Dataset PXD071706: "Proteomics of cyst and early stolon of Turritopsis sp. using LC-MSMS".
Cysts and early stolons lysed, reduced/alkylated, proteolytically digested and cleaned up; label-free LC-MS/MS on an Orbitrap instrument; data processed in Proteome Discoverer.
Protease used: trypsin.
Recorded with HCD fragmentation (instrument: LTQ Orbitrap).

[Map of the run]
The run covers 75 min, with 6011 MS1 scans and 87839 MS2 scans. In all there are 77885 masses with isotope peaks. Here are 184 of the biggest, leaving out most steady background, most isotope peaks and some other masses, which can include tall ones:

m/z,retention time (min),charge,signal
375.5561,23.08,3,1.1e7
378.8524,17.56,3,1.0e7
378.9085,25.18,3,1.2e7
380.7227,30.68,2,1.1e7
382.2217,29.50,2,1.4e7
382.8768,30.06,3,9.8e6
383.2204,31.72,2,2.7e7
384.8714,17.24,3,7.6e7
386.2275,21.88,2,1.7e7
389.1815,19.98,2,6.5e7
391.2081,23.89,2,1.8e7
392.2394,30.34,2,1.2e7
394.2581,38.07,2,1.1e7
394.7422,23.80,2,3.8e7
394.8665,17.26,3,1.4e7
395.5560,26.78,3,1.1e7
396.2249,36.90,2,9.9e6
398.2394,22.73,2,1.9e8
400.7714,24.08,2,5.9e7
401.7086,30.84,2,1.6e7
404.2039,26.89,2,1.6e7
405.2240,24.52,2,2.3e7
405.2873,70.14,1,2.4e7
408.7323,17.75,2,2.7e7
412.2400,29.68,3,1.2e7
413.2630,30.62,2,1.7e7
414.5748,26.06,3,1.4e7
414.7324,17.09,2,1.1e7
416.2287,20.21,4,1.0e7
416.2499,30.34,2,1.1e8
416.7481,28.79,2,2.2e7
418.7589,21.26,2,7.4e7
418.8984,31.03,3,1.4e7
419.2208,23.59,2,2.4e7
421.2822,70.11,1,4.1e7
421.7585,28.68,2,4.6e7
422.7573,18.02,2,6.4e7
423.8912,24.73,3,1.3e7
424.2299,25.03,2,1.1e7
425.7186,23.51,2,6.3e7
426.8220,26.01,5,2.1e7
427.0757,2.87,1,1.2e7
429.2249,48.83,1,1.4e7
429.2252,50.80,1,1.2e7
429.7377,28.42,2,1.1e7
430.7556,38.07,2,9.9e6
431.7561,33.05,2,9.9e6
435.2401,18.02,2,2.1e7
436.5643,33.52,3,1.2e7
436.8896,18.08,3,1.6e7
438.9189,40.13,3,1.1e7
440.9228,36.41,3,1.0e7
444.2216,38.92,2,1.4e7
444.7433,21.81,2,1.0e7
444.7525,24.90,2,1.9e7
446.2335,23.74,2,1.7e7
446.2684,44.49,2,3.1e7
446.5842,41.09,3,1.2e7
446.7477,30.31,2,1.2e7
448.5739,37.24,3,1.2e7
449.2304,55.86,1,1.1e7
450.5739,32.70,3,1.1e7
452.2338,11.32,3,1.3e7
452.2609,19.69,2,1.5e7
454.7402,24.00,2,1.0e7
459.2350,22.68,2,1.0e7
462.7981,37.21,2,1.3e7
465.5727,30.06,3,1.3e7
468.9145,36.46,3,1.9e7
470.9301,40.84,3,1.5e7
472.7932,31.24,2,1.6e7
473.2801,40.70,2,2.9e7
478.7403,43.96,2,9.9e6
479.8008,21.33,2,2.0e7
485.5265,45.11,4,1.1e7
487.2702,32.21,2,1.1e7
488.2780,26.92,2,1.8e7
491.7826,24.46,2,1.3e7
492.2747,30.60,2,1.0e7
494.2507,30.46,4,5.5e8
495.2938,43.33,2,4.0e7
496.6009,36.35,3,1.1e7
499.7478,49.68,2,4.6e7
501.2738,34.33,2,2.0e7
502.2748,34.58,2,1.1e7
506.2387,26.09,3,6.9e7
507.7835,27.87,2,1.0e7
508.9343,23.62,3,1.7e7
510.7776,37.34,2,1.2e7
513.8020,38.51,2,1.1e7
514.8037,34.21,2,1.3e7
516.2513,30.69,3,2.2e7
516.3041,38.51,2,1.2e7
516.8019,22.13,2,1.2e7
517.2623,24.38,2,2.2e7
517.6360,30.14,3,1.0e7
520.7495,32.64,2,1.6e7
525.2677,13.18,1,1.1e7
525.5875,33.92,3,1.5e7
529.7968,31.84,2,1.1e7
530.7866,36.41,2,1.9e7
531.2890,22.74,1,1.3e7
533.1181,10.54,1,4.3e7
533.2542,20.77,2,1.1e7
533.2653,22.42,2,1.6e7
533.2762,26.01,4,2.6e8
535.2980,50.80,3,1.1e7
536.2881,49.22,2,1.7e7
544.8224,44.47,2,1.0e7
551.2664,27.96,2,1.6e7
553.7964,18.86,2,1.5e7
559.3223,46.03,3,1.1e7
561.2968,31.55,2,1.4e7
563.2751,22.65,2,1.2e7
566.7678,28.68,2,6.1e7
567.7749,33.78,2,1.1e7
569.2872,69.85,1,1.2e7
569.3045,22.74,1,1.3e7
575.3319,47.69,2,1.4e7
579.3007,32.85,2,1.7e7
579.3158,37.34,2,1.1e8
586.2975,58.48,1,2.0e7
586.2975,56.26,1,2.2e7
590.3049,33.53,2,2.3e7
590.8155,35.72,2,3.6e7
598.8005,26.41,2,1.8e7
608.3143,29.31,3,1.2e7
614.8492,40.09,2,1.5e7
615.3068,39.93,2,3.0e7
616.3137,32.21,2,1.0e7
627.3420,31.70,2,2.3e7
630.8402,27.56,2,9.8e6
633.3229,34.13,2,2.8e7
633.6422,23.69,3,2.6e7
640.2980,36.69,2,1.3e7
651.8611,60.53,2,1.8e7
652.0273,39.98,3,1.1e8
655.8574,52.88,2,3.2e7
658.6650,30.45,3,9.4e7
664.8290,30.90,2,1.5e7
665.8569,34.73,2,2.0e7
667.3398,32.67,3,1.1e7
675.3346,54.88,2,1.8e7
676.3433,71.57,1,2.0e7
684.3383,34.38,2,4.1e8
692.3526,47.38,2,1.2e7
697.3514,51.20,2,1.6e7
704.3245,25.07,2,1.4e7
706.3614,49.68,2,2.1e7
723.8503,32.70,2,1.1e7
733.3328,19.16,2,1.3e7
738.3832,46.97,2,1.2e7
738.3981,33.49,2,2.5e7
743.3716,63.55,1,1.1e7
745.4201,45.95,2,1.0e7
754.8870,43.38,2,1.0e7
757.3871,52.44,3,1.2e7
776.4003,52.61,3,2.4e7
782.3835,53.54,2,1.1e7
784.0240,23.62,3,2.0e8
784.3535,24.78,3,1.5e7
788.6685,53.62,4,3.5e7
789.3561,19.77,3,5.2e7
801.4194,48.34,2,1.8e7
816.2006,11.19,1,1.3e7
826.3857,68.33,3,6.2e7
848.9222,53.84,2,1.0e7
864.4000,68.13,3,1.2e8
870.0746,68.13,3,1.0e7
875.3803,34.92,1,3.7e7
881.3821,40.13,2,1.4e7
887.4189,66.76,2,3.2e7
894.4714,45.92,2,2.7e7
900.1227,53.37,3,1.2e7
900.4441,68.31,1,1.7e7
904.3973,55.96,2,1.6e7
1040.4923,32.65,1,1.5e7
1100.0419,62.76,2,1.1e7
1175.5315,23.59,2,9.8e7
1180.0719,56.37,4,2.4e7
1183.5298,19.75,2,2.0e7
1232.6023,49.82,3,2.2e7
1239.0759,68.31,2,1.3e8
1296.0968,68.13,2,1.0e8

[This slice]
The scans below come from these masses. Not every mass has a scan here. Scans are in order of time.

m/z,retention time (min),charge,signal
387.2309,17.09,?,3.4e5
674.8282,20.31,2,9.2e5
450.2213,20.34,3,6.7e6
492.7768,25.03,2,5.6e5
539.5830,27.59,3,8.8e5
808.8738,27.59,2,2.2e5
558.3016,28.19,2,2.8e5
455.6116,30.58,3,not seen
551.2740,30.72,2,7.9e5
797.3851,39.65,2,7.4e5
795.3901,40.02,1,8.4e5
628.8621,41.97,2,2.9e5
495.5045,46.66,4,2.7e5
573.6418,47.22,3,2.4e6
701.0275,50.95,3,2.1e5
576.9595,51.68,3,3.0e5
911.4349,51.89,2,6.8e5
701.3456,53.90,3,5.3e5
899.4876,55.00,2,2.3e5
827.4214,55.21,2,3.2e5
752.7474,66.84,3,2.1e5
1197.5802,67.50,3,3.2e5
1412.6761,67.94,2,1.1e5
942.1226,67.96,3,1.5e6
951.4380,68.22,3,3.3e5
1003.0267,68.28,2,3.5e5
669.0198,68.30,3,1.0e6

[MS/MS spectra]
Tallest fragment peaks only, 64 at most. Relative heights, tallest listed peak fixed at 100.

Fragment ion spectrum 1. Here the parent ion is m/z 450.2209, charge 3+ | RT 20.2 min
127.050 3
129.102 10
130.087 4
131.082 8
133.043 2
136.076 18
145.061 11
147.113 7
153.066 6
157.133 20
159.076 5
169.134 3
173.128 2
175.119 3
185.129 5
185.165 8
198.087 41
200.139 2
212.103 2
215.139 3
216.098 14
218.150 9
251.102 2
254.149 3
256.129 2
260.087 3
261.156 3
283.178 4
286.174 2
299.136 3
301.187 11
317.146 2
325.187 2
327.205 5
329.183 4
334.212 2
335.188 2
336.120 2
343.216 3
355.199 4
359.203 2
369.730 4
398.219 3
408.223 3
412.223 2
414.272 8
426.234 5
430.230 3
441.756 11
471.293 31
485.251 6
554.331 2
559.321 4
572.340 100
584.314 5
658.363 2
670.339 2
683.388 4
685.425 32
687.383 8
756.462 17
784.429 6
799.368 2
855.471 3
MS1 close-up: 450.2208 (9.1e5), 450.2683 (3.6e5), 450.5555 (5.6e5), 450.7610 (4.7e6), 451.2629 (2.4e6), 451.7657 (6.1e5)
What each peak is:
129.102 y1-H2O
130.087 y1-NH3
131.082 y2++
136.076 Y immonium
147.113 y1
159.076 b2
198.087 b3-H2O
216.098 b3
260.087 internal SGD
261.156 y2
286.174 internal VVS
336.120 internal GDY
398.219 y3
485.251 y4
584.314 y5
683.388 y6
784.429 y7
855.471 y8
Top candidate: ASGDYATVVSHNK 99%

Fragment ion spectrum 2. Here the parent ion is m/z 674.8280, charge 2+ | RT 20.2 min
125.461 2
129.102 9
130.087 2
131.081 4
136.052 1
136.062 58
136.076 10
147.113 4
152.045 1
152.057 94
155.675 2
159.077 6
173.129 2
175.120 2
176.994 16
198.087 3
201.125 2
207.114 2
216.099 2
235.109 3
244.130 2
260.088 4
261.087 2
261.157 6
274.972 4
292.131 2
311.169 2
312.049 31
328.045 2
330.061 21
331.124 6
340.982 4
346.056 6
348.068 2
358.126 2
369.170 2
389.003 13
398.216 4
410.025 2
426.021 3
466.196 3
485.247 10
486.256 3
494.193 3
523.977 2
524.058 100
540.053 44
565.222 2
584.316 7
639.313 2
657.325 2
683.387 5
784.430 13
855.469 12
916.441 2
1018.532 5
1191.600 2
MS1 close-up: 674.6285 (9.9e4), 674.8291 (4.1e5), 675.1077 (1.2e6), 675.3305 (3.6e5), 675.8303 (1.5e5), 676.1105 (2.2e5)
The same neutral mass as scan 1, at another charge and at about the same time. The peaks in common include that scan's y1, y2, y3, y4, y5, y6, y7 and y8.
What each peak is:
129.102 y1-H2O
130.087 y1-NH3
131.081 a2
136.076 Y immonium
147.113 y1
159.077 b2
198.087 b3-H2O
216.099 b3
244.130 y2-NH3
261.157 y2
331.124 b4
398.216 y3
466.196 a5
485.247 y4
494.193 b5
565.222 b6
584.316 y5
639.313 y12++
683.387 y6
784.430 y7
855.469 y8
1018.532 y9
Top candidate: ASGDYATVVSHNK 99%

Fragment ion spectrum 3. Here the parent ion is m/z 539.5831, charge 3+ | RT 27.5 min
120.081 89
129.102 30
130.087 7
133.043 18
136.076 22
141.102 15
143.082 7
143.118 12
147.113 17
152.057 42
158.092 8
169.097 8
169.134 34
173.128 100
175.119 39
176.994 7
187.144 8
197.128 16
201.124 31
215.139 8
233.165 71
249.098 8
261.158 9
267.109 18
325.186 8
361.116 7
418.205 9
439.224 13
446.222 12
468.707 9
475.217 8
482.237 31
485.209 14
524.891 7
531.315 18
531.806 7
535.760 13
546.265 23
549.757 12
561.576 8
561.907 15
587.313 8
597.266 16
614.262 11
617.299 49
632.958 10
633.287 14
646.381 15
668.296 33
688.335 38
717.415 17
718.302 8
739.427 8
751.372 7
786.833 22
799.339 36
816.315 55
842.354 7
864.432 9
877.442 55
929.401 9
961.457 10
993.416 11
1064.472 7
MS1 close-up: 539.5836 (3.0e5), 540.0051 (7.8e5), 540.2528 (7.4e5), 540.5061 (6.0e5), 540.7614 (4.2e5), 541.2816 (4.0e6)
What each peak is:
120.081 F immonium
158.092 y1-NH3
175.119 y1
249.098 b2-H2O
267.109 b2
418.205 y3
485.209 b4
546.265 y4
617.299 y5
799.339 b7
Top candidate: HEAFQADISAQQDR via the M+1 peak 75%; or HEAFQ[Deamidated]ADISAQQDR 15%
The extra dalton could be deamidation or an isotope peak.

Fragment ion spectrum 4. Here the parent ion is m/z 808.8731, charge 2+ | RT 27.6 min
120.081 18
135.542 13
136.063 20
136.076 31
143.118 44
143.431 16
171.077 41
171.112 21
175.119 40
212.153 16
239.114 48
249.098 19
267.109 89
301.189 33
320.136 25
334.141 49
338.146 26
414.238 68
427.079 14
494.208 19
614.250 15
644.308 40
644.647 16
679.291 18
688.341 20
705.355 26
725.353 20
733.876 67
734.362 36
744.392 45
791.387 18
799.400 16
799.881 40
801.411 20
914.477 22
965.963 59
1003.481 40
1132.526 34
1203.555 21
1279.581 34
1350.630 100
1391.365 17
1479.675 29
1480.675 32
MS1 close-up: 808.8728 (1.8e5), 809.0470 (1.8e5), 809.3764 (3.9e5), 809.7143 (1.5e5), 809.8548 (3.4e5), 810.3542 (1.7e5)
What each peak is:
120.081 F immonium
175.119 y1
239.114 a2
249.098 b2-H2O
267.109 b2
320.136 b3-H2O
338.146 b3
614.250 b5
799.400 y7-H2O
1003.481 y9
1132.526 y10
1279.581 y11
1350.630 y12
1479.675 y13
1480.675 y13 iso1
Top candidate: HEAFQ[Deamidated]ADISAQQDR 90%

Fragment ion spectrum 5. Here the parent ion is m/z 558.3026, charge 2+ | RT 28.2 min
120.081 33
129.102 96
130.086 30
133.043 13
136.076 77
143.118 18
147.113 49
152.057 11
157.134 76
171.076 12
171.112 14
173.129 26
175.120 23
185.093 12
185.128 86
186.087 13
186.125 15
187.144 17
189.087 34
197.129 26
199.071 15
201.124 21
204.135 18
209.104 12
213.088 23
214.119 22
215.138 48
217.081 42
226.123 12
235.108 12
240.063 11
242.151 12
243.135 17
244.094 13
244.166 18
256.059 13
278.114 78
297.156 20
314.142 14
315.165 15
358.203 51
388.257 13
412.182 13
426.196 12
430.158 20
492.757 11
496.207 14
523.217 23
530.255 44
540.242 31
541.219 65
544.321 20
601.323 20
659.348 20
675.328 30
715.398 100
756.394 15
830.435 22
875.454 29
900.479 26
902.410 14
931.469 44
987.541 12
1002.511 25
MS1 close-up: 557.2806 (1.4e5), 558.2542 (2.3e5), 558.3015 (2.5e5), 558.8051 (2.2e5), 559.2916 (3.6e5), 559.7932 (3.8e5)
What each peak is:
129.102 y1-H2O
130.086 y1-NH3
147.113 y1
157.134 a2
185.128 b2
358.203 y6++
388.257 y3
492.757 y9-H2O++
601.323 y5-NH3
715.398 y6
931.469 y8
1002.511 y9
Top candidate: LATDPTEQLK 99%

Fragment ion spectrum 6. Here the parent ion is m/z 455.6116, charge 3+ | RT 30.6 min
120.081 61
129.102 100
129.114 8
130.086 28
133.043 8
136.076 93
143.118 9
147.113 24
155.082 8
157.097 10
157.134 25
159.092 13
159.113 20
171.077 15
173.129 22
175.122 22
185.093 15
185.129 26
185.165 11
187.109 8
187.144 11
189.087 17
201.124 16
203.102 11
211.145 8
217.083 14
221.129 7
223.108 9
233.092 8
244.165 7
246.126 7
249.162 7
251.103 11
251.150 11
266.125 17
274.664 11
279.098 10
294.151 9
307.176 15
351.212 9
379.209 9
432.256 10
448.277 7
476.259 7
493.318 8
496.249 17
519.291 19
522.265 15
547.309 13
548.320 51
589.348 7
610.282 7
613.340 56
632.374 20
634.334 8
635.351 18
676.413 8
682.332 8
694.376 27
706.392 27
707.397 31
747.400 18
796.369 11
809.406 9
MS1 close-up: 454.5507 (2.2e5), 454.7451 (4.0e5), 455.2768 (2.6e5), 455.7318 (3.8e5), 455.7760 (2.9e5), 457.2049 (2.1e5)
What each peak is:
129.114 R immonium
136.076 Y immonium
175.122 y1
266.125 b3
274.664 y4++
351.212 a4
379.209 b4
448.277 b9-H2O++
476.259 b5
493.318 y8++
548.320 y4
589.348 b6
676.413 y5
Top candidate: AGHLPLVKPYLR via the M+1 peak 99%

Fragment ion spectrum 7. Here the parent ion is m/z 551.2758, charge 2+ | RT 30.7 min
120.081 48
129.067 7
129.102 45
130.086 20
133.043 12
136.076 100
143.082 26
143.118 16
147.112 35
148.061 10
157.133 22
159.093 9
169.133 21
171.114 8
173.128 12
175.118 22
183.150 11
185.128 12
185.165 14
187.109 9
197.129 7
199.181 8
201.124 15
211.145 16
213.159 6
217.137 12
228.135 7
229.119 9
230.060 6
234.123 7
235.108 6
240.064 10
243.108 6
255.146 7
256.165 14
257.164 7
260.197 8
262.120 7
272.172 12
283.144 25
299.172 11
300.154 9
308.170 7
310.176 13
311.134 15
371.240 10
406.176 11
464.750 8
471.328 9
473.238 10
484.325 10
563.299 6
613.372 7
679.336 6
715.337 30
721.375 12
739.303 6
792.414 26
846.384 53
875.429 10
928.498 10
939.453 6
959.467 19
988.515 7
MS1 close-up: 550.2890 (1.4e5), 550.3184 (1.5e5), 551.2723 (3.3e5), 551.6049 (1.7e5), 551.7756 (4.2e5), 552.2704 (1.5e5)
What each peak is:
129.102 y1-H2O
130.086 y1-NH3
136.076 Y immonium
143.082 b2
147.112 y1
256.165 b3
310.176 y2
473.238 y3
715.337 y5
846.384 y6
959.467 y7
Top candidate: AALMNQYYK 99%

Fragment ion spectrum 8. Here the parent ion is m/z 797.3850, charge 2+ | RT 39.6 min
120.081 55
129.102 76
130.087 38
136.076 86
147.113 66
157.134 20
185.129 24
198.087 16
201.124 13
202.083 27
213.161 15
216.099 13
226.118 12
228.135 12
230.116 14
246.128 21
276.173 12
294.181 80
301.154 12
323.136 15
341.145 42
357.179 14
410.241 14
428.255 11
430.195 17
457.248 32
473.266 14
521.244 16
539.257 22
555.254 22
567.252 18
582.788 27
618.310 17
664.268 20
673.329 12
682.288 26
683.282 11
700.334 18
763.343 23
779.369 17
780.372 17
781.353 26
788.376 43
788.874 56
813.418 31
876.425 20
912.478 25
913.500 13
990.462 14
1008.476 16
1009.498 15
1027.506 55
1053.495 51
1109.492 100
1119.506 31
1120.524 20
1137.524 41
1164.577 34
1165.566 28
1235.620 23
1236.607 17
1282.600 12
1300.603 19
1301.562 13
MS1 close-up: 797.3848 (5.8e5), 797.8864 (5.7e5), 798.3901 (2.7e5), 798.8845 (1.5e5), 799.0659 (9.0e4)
What each peak is: none made
Top candidate: no reliable match

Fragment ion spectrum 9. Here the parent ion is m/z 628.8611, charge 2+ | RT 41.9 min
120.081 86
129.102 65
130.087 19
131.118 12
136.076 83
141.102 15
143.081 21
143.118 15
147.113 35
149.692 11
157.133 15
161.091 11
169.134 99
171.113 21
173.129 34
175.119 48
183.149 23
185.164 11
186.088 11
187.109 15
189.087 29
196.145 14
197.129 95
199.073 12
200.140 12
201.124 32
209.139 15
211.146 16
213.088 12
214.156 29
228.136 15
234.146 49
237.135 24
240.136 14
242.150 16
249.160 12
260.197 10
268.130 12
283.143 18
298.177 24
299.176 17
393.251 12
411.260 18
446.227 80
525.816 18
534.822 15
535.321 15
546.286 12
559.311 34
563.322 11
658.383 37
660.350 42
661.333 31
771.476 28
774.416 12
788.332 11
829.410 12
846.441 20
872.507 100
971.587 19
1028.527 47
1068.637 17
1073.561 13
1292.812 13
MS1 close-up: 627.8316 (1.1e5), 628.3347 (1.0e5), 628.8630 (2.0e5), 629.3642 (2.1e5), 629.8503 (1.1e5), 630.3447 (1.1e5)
What each peak is:
129.102 y1-H2O
130.087 y1-NH3
147.113 y1
161.091 a2
189.087 b2
234.146 y2
268.130 b3-H2O
298.177 internal TPV
411.260 internal PVTL
446.227 y4
525.816 y10-H2O++
534.822 y10++
535.321 y10++ iso1
559.311 y5
658.383 y6
771.476 y7
872.507 y8
971.587 y9
1068.637 y10
Top candidate: STPVTLVLPDSK 99%

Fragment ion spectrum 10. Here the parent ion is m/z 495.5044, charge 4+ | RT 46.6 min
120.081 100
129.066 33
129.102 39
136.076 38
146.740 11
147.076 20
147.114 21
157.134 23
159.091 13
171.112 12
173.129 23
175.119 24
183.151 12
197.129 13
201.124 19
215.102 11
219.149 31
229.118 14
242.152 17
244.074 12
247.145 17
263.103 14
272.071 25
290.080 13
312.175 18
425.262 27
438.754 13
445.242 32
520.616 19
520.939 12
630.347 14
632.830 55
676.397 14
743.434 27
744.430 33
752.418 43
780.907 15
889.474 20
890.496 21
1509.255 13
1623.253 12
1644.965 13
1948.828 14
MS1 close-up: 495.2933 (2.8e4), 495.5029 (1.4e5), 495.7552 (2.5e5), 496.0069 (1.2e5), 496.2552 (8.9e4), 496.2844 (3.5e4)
What each peak is:
120.081 F immonium
175.119 y1
272.071 b2-H2O
290.080 b2
312.175 y2
425.262 y3
445.242 y8++
632.830 y11++
752.418 y7
889.474 y8
Top candidate: EC[Carbamidomethyl]LQALDFLHGNGVIHR 90%

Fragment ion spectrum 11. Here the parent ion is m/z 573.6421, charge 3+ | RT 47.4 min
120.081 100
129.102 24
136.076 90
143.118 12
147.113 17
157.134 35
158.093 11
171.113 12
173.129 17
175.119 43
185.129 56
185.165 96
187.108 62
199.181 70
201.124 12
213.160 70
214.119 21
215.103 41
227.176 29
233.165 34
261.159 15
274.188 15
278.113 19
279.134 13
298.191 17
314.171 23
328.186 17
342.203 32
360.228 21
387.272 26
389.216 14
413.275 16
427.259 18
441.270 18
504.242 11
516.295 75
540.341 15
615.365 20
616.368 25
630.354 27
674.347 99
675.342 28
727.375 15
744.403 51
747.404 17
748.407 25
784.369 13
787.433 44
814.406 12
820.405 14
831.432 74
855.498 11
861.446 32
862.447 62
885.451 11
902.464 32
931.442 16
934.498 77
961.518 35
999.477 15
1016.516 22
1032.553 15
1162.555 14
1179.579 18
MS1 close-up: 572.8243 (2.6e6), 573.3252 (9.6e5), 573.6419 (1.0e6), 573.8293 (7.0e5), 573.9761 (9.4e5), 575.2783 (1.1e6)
What each peak is: none made
Top candidate: no reliable match

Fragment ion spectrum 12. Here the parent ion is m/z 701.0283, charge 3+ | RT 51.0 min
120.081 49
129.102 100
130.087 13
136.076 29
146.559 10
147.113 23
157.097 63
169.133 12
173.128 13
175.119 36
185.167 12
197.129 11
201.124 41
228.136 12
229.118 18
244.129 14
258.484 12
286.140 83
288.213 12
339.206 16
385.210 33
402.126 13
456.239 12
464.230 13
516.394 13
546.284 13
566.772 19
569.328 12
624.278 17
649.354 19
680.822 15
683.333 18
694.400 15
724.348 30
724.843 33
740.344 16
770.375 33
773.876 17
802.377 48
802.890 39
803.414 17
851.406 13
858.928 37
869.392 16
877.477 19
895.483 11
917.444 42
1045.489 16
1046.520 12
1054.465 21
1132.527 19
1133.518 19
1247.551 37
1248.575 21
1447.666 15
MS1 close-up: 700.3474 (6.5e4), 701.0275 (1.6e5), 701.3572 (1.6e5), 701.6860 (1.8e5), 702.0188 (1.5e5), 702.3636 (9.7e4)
What each peak is:
120.081 F immonium
129.102 a2
157.097 b2
173.128 internal SI-CO
175.119 y1
201.124 internal SI
229.118 internal VE
244.129 internal GVS
286.140 b3
385.210 b4
546.284 y4
566.772 y9++
624.278 y10++
680.822 y11++
683.333 y5
724.348 y12++
724.843 y12++ iso1
770.375 y6
773.876 y13++
802.377 y14++
858.928 y15++
917.444 y7
1045.489 y8
1132.527 y9
1247.551 y10
1447.666 y12
Top candidate: GVEVIGVSIDSQFSHNAWR 90%
Likely co-fragmented peptide: VAHLDILDTAGQEEFSAMR/3 at m/z 701.68, with y4 464.230, y6 740.344, b8 877.477, y9 1054.465

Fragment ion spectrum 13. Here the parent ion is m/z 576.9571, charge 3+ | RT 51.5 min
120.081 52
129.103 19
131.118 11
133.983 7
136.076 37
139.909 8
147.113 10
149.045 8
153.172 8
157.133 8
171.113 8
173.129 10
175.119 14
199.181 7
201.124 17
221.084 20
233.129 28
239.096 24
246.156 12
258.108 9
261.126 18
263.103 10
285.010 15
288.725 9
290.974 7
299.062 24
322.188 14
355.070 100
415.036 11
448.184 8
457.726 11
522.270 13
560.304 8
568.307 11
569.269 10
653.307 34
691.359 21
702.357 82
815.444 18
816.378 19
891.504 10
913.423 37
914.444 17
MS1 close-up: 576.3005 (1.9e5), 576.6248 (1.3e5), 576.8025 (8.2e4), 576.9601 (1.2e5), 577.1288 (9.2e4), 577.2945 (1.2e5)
What each peak is:
120.081 F immonium
136.076 Y immonium
175.119 y1
246.156 y2
522.270 y4
653.307 y5
702.357 b6
815.444 b7
816.378 y6
913.423 y7
Top candidate: GRPLYDIPYMFEAR via the M+1 peak 99%

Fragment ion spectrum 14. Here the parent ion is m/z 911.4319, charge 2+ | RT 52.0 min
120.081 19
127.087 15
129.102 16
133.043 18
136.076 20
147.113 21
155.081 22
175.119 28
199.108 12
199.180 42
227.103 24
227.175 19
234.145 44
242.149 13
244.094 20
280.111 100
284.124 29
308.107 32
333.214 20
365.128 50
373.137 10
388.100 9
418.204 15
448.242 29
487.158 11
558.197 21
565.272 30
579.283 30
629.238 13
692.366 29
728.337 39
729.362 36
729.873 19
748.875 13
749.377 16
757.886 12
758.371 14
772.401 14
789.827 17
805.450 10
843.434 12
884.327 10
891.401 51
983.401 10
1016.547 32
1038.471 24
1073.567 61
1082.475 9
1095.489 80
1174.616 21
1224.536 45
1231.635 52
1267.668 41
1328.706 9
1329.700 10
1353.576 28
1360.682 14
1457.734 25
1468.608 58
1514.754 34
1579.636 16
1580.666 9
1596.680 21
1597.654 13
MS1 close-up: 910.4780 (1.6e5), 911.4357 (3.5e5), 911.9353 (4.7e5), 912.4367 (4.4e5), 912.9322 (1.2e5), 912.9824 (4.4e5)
What each peak is:
120.081 F immonium
127.087 internal GP-CO
129.102 y1-H2O
133.043 a1
147.113 y1
155.081 internal GP
199.108 internal PE-CO
227.103 internal PE
234.145 y2
280.111 a2
284.124 internal GPE
308.107 b2
333.214 y3
365.128 b3
448.242 y4
692.366 y6
748.875 y15-H2O++
749.377 y15-H2O++ iso1
757.886 y15++
805.450 y7
1016.547 y9
1073.567 y10
1174.616 y11
1231.635 y12
1360.682 y13
1457.734 y14
1514.754 y15
Top candidate: C[Carbamidomethyl]FGPEGTGPNLMIDVSK 98%

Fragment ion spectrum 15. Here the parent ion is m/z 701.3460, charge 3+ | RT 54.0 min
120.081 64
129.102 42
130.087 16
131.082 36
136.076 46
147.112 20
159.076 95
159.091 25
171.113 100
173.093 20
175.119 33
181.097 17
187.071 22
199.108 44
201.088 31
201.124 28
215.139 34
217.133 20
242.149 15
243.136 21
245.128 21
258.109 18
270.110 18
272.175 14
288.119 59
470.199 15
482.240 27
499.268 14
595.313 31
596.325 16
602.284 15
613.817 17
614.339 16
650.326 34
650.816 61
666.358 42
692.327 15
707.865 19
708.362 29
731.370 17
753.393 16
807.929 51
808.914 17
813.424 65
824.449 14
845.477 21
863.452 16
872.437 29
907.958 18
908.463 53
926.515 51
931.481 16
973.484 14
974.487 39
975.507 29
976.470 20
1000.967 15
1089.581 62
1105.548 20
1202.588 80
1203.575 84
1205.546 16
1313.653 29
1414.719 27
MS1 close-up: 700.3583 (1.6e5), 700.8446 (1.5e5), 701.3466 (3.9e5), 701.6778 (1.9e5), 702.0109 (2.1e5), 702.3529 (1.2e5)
What each peak is:
120.081 F immonium
131.082 a2
136.076 Y immonium
159.076 b2
171.113 internal LG
173.093 internal EA-CO
175.119 y1
187.071 internal GE
201.088 internal EA
201.124 internal SI
215.139 internal IT
242.149 internal ALG
258.109 internal GEA
270.110 b3-H2O
288.119 b3
482.240 y4
595.313 y5
613.817 y10++
666.358 y6
707.865 y12++
708.362 y12++ iso1
807.929 y14++
813.424 y7
872.437 y15++
907.958 y16++
926.515 y8
1089.581 y9
1313.653 y11
1414.719 y12
Top candidate: TGEAESITSHYLFALGSYR 99%

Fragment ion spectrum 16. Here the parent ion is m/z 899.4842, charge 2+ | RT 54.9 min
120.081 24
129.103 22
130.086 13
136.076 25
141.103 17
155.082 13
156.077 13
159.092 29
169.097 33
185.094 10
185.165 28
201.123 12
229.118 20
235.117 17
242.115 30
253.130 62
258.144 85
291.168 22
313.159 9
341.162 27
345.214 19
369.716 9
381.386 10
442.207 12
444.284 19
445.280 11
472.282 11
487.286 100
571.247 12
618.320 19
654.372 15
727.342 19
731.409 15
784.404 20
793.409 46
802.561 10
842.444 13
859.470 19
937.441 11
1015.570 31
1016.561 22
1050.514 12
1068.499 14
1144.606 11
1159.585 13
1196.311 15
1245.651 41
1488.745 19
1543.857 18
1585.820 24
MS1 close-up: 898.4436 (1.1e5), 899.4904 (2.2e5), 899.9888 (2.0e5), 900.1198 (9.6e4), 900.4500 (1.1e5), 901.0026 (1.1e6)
What each peak is:
129.103 y1-H2O
130.086 y1-NH3
155.082 internal PG
159.092 W immonium
185.165 a2
291.168 y3
341.162 internal PGW
442.207 internal PGWT
487.286 y5
618.320 y6
654.372 b6
731.409 y7
784.404 y15-H2O++
793.409 y15++
842.444 y8-NH3
859.470 y8
1015.570 y10
1050.514 b10-NH3
1144.606 y11
1245.651 y12
1488.745 y14
1585.820 y15
Top candidate: VIPGWTEGVQLMPVGSK 99%

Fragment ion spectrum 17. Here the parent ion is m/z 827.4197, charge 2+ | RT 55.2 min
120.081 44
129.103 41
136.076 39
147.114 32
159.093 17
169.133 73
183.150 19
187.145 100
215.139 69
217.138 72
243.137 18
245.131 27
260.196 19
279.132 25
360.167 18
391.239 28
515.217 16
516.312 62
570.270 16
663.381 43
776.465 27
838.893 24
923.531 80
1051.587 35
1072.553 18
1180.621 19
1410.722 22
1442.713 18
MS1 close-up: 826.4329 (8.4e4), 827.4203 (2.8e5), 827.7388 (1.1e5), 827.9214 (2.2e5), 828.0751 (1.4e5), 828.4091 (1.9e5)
What each peak is:
120.081 F immonium
129.103 y1-H2O
147.114 y1
217.138 a2
245.131 b2
260.196 y2
516.312 y5
663.381 y6
776.465 y7
923.531 y8
1051.587 y9
Top candidate: LMDNEQFLFGQALK 99%

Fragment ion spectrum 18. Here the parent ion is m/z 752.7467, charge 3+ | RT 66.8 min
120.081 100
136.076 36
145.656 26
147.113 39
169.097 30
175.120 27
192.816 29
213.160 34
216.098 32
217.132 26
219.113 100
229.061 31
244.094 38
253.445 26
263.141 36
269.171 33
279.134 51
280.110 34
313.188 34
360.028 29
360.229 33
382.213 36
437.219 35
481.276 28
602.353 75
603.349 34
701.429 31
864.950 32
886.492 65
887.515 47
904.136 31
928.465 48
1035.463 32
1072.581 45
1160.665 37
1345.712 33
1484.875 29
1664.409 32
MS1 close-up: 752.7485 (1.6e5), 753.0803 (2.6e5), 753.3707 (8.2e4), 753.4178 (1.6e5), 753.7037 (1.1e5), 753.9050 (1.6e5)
What each peak is:
120.081 F immonium
147.113 y1
219.113 b2
313.188 internal VNV
360.229 y4
481.276 internal PAVNV
602.353 y6
701.429 y7
886.492 y9
1072.581 y11
1345.712 y14
Top candidate: FALPAVNVVGTDSVNAVLEAAAK 90%

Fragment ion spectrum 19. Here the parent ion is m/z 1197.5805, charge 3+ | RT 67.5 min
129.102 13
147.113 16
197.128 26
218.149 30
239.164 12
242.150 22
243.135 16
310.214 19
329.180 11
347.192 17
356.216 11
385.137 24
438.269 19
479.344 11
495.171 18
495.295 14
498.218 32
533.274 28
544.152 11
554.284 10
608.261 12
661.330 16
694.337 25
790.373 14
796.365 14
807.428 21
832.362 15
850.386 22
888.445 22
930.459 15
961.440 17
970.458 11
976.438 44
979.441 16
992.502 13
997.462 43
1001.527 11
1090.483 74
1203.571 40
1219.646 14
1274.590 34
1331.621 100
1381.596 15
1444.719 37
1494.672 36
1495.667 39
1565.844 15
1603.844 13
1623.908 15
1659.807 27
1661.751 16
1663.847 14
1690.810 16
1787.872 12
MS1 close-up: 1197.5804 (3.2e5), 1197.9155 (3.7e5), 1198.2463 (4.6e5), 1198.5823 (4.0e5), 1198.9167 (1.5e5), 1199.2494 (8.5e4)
What each peak is:
129.102 y1-H2O
147.113 y1
197.128 internal PV
218.149 y2
242.150 internal IQ
243.135 b2
310.214 internal LPV
329.180 y3-H2O
347.192 y3
356.216 b3
385.137 internal PGDD
438.269 internal PVIQ
495.171 internal SEYD
495.295 internal PVIQG
498.218 internal PGDDL
533.274 y4
554.284 b5-H2O
661.330 y5
790.373 y6
832.362 b7-H2O
850.386 b7
976.438 y8
979.441 b8-H2O
997.462 b8
1090.483 y9
1203.571 y10
1274.590 y11
1331.621 y12
1381.596 b12
1444.719 y13
1494.672 b13
1495.667 b13 iso1
1659.807 y16
1690.810 b15
1787.872 y17
Top candidate: ELLSEYDFPGDDLPVIQGSALGALNGEEQWEAK 99%

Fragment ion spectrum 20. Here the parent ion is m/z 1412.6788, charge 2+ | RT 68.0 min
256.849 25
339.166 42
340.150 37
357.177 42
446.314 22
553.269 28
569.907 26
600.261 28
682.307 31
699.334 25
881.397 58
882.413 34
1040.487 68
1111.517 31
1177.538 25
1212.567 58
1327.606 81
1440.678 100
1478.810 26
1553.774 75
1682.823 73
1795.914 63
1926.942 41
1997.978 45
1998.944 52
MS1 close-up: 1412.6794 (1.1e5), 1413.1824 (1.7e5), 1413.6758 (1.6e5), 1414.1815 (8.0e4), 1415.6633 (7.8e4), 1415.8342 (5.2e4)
What each peak is:
339.166 b3-H2O
340.150 b3-NH3
357.177 b3
553.269 b5-H2O
682.307 b7-NH3
699.334 b7
881.397 b9-NH3
882.413 y7
1040.487 y9
1111.517 y10
1212.567 y11
1327.606 y12
1440.678 y13
1553.774 y14
1682.823 y15
1795.914 y16
1926.942 y17
1997.978 y18
Top candidate: QVEVDGAQAMLEILDTAGTEQFTAMR 99%

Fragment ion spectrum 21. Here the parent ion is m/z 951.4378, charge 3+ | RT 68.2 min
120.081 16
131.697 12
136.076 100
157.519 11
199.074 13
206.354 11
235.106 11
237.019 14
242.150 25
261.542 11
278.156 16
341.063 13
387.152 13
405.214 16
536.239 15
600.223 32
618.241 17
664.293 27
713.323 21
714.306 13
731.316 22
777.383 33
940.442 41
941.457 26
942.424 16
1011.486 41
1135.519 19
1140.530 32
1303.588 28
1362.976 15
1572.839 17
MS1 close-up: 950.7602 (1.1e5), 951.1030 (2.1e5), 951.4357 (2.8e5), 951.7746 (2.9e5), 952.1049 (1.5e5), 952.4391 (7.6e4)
What each peak is:
136.076 Y immonium
235.106 internal AY
242.150 internal LQ
278.156 y2
387.152 internal QEE
405.214 internal LQY
536.239 y4
600.223 b6-H2O
618.241 b6
664.293 y5
713.323 b7-H2O
714.306 b7-NH3
731.316 b7
777.383 y6
940.442 y7
1011.486 y8
1135.519 b10
1140.530 y9
1303.588 y10
Top candidate: EDSTNAILQYIDANYEAYLQEEMK via the M+1 peak 70%; or EDSTNAILQYIDAN[Deamidated]YEAYLQEEMK 15%; or another sequence or form 15%
The extra dalton could be deamidation or an isotope peak.

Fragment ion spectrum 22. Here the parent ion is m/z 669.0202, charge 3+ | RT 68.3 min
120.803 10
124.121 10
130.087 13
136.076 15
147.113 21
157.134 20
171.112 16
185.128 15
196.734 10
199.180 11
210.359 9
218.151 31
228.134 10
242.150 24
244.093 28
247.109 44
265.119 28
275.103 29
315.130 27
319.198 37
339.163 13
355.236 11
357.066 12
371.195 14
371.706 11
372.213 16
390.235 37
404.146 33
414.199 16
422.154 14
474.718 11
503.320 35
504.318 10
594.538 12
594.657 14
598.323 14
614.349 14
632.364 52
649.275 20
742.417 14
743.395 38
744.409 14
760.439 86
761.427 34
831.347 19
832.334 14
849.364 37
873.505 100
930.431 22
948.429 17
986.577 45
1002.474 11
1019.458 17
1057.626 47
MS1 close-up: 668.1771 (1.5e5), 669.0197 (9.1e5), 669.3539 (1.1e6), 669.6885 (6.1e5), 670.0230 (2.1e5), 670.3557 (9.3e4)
What each peak is:
130.087 y1-NH3
136.076 Y immonium
147.113 y1
157.134 internal AL-CO
171.112 internal AV
185.128 internal AL
218.151 y2
228.134 internal IN
242.150 internal LQ
244.093 internal NE
265.119 a2
275.103 b2-H2O
315.130 internal NEA
319.198 y3
355.236 internal LLQ
371.195 internal LQE
371.706 y7-H2O++
390.235 y4
404.146 b3-H2O
414.199 internal NEAV
422.154 b3
503.320 y5
614.349 y6-H2O
632.364 y6
649.275 b5
742.417 y7-H2O
743.395 y7-NH3
831.347 b7-H2O
832.334 b7-NH3
849.364 b7
873.505 y8
930.431 b8-H2O
948.429 b8
986.577 y9
1019.458 b9
1057.626 y10
Top candidate: EYEINEAVALLQELATAK 99%

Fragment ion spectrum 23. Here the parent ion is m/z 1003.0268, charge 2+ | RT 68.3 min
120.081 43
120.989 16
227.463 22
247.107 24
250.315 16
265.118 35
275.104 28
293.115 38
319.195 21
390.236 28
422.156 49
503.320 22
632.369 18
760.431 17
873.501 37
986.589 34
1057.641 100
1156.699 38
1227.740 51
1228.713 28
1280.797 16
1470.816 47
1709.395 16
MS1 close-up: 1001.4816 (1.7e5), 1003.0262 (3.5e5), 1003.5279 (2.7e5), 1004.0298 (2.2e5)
Same neutral mass as scan 22, at another charge and at about the same time. The peaks in common include scan 22's b3, y3, y4, y5, y6, y8, y9 and y10.
What each peak is:
265.118 a2
275.104 b2-H2O
293.115 b2
319.195 y3
390.236 y4
422.156 b3
503.320 y5
632.369 y6
760.431 y7
873.501 y8
986.589 y9
1057.641 y10
1156.699 y11
1227.740 y12
1470.816 y14
Top candidate: EYEINEAVALLQELATAK 99%

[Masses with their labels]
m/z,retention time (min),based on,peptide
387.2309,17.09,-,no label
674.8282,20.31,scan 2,ASGDYATVVSHNK
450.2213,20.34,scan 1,ASGDYATVVSHNK
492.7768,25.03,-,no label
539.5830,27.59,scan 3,HEAFQADISAQQDR via the M+1 peak (uncertain)
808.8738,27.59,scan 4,HEAFQ[Deamidated]ADISAQQDR
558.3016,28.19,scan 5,LATDPTEQLK
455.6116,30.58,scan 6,AGHLPLVKPYLR via the M+1 peak
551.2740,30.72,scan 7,AALMNQYYK
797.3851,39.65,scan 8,no label
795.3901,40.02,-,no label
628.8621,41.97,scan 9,STPVTLVLPDSK
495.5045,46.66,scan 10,EC[Carbamidomethyl]LQALDFLHGNGVIHR
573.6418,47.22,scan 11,no label
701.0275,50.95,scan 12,GVEVIGVSIDSQFSHNAWR
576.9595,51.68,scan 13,GRPLYDIPYMFEAR via the M+1 peak
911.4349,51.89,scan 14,C[Carbamidomethyl]FGPEGTGPNLMIDVSK
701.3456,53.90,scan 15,TGEAESITSHYLFALGSYR
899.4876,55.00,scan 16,VIPGWTEGVQLMPVGSK
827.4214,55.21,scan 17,LMDNEQFLFGQALK
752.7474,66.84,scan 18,FALPAVNVVGTDSVNAVLEAAAK
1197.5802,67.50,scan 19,ELLSEYDFPGDDLPVIQGSALGALNGEEQWEAK
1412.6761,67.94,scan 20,QVEVDGAQAMLEILDTAGTEQFTAMR
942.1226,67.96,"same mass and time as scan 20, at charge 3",QVEVDGAQAMLEILDTAGTEQFTAMR
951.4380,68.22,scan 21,EDSTNAILQYIDANYEAYLQEEMK via the M+1 peak (uncertain)
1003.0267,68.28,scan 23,EYEINEAVALLQELATAK
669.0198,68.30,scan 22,EYEINEAVALLQELATAK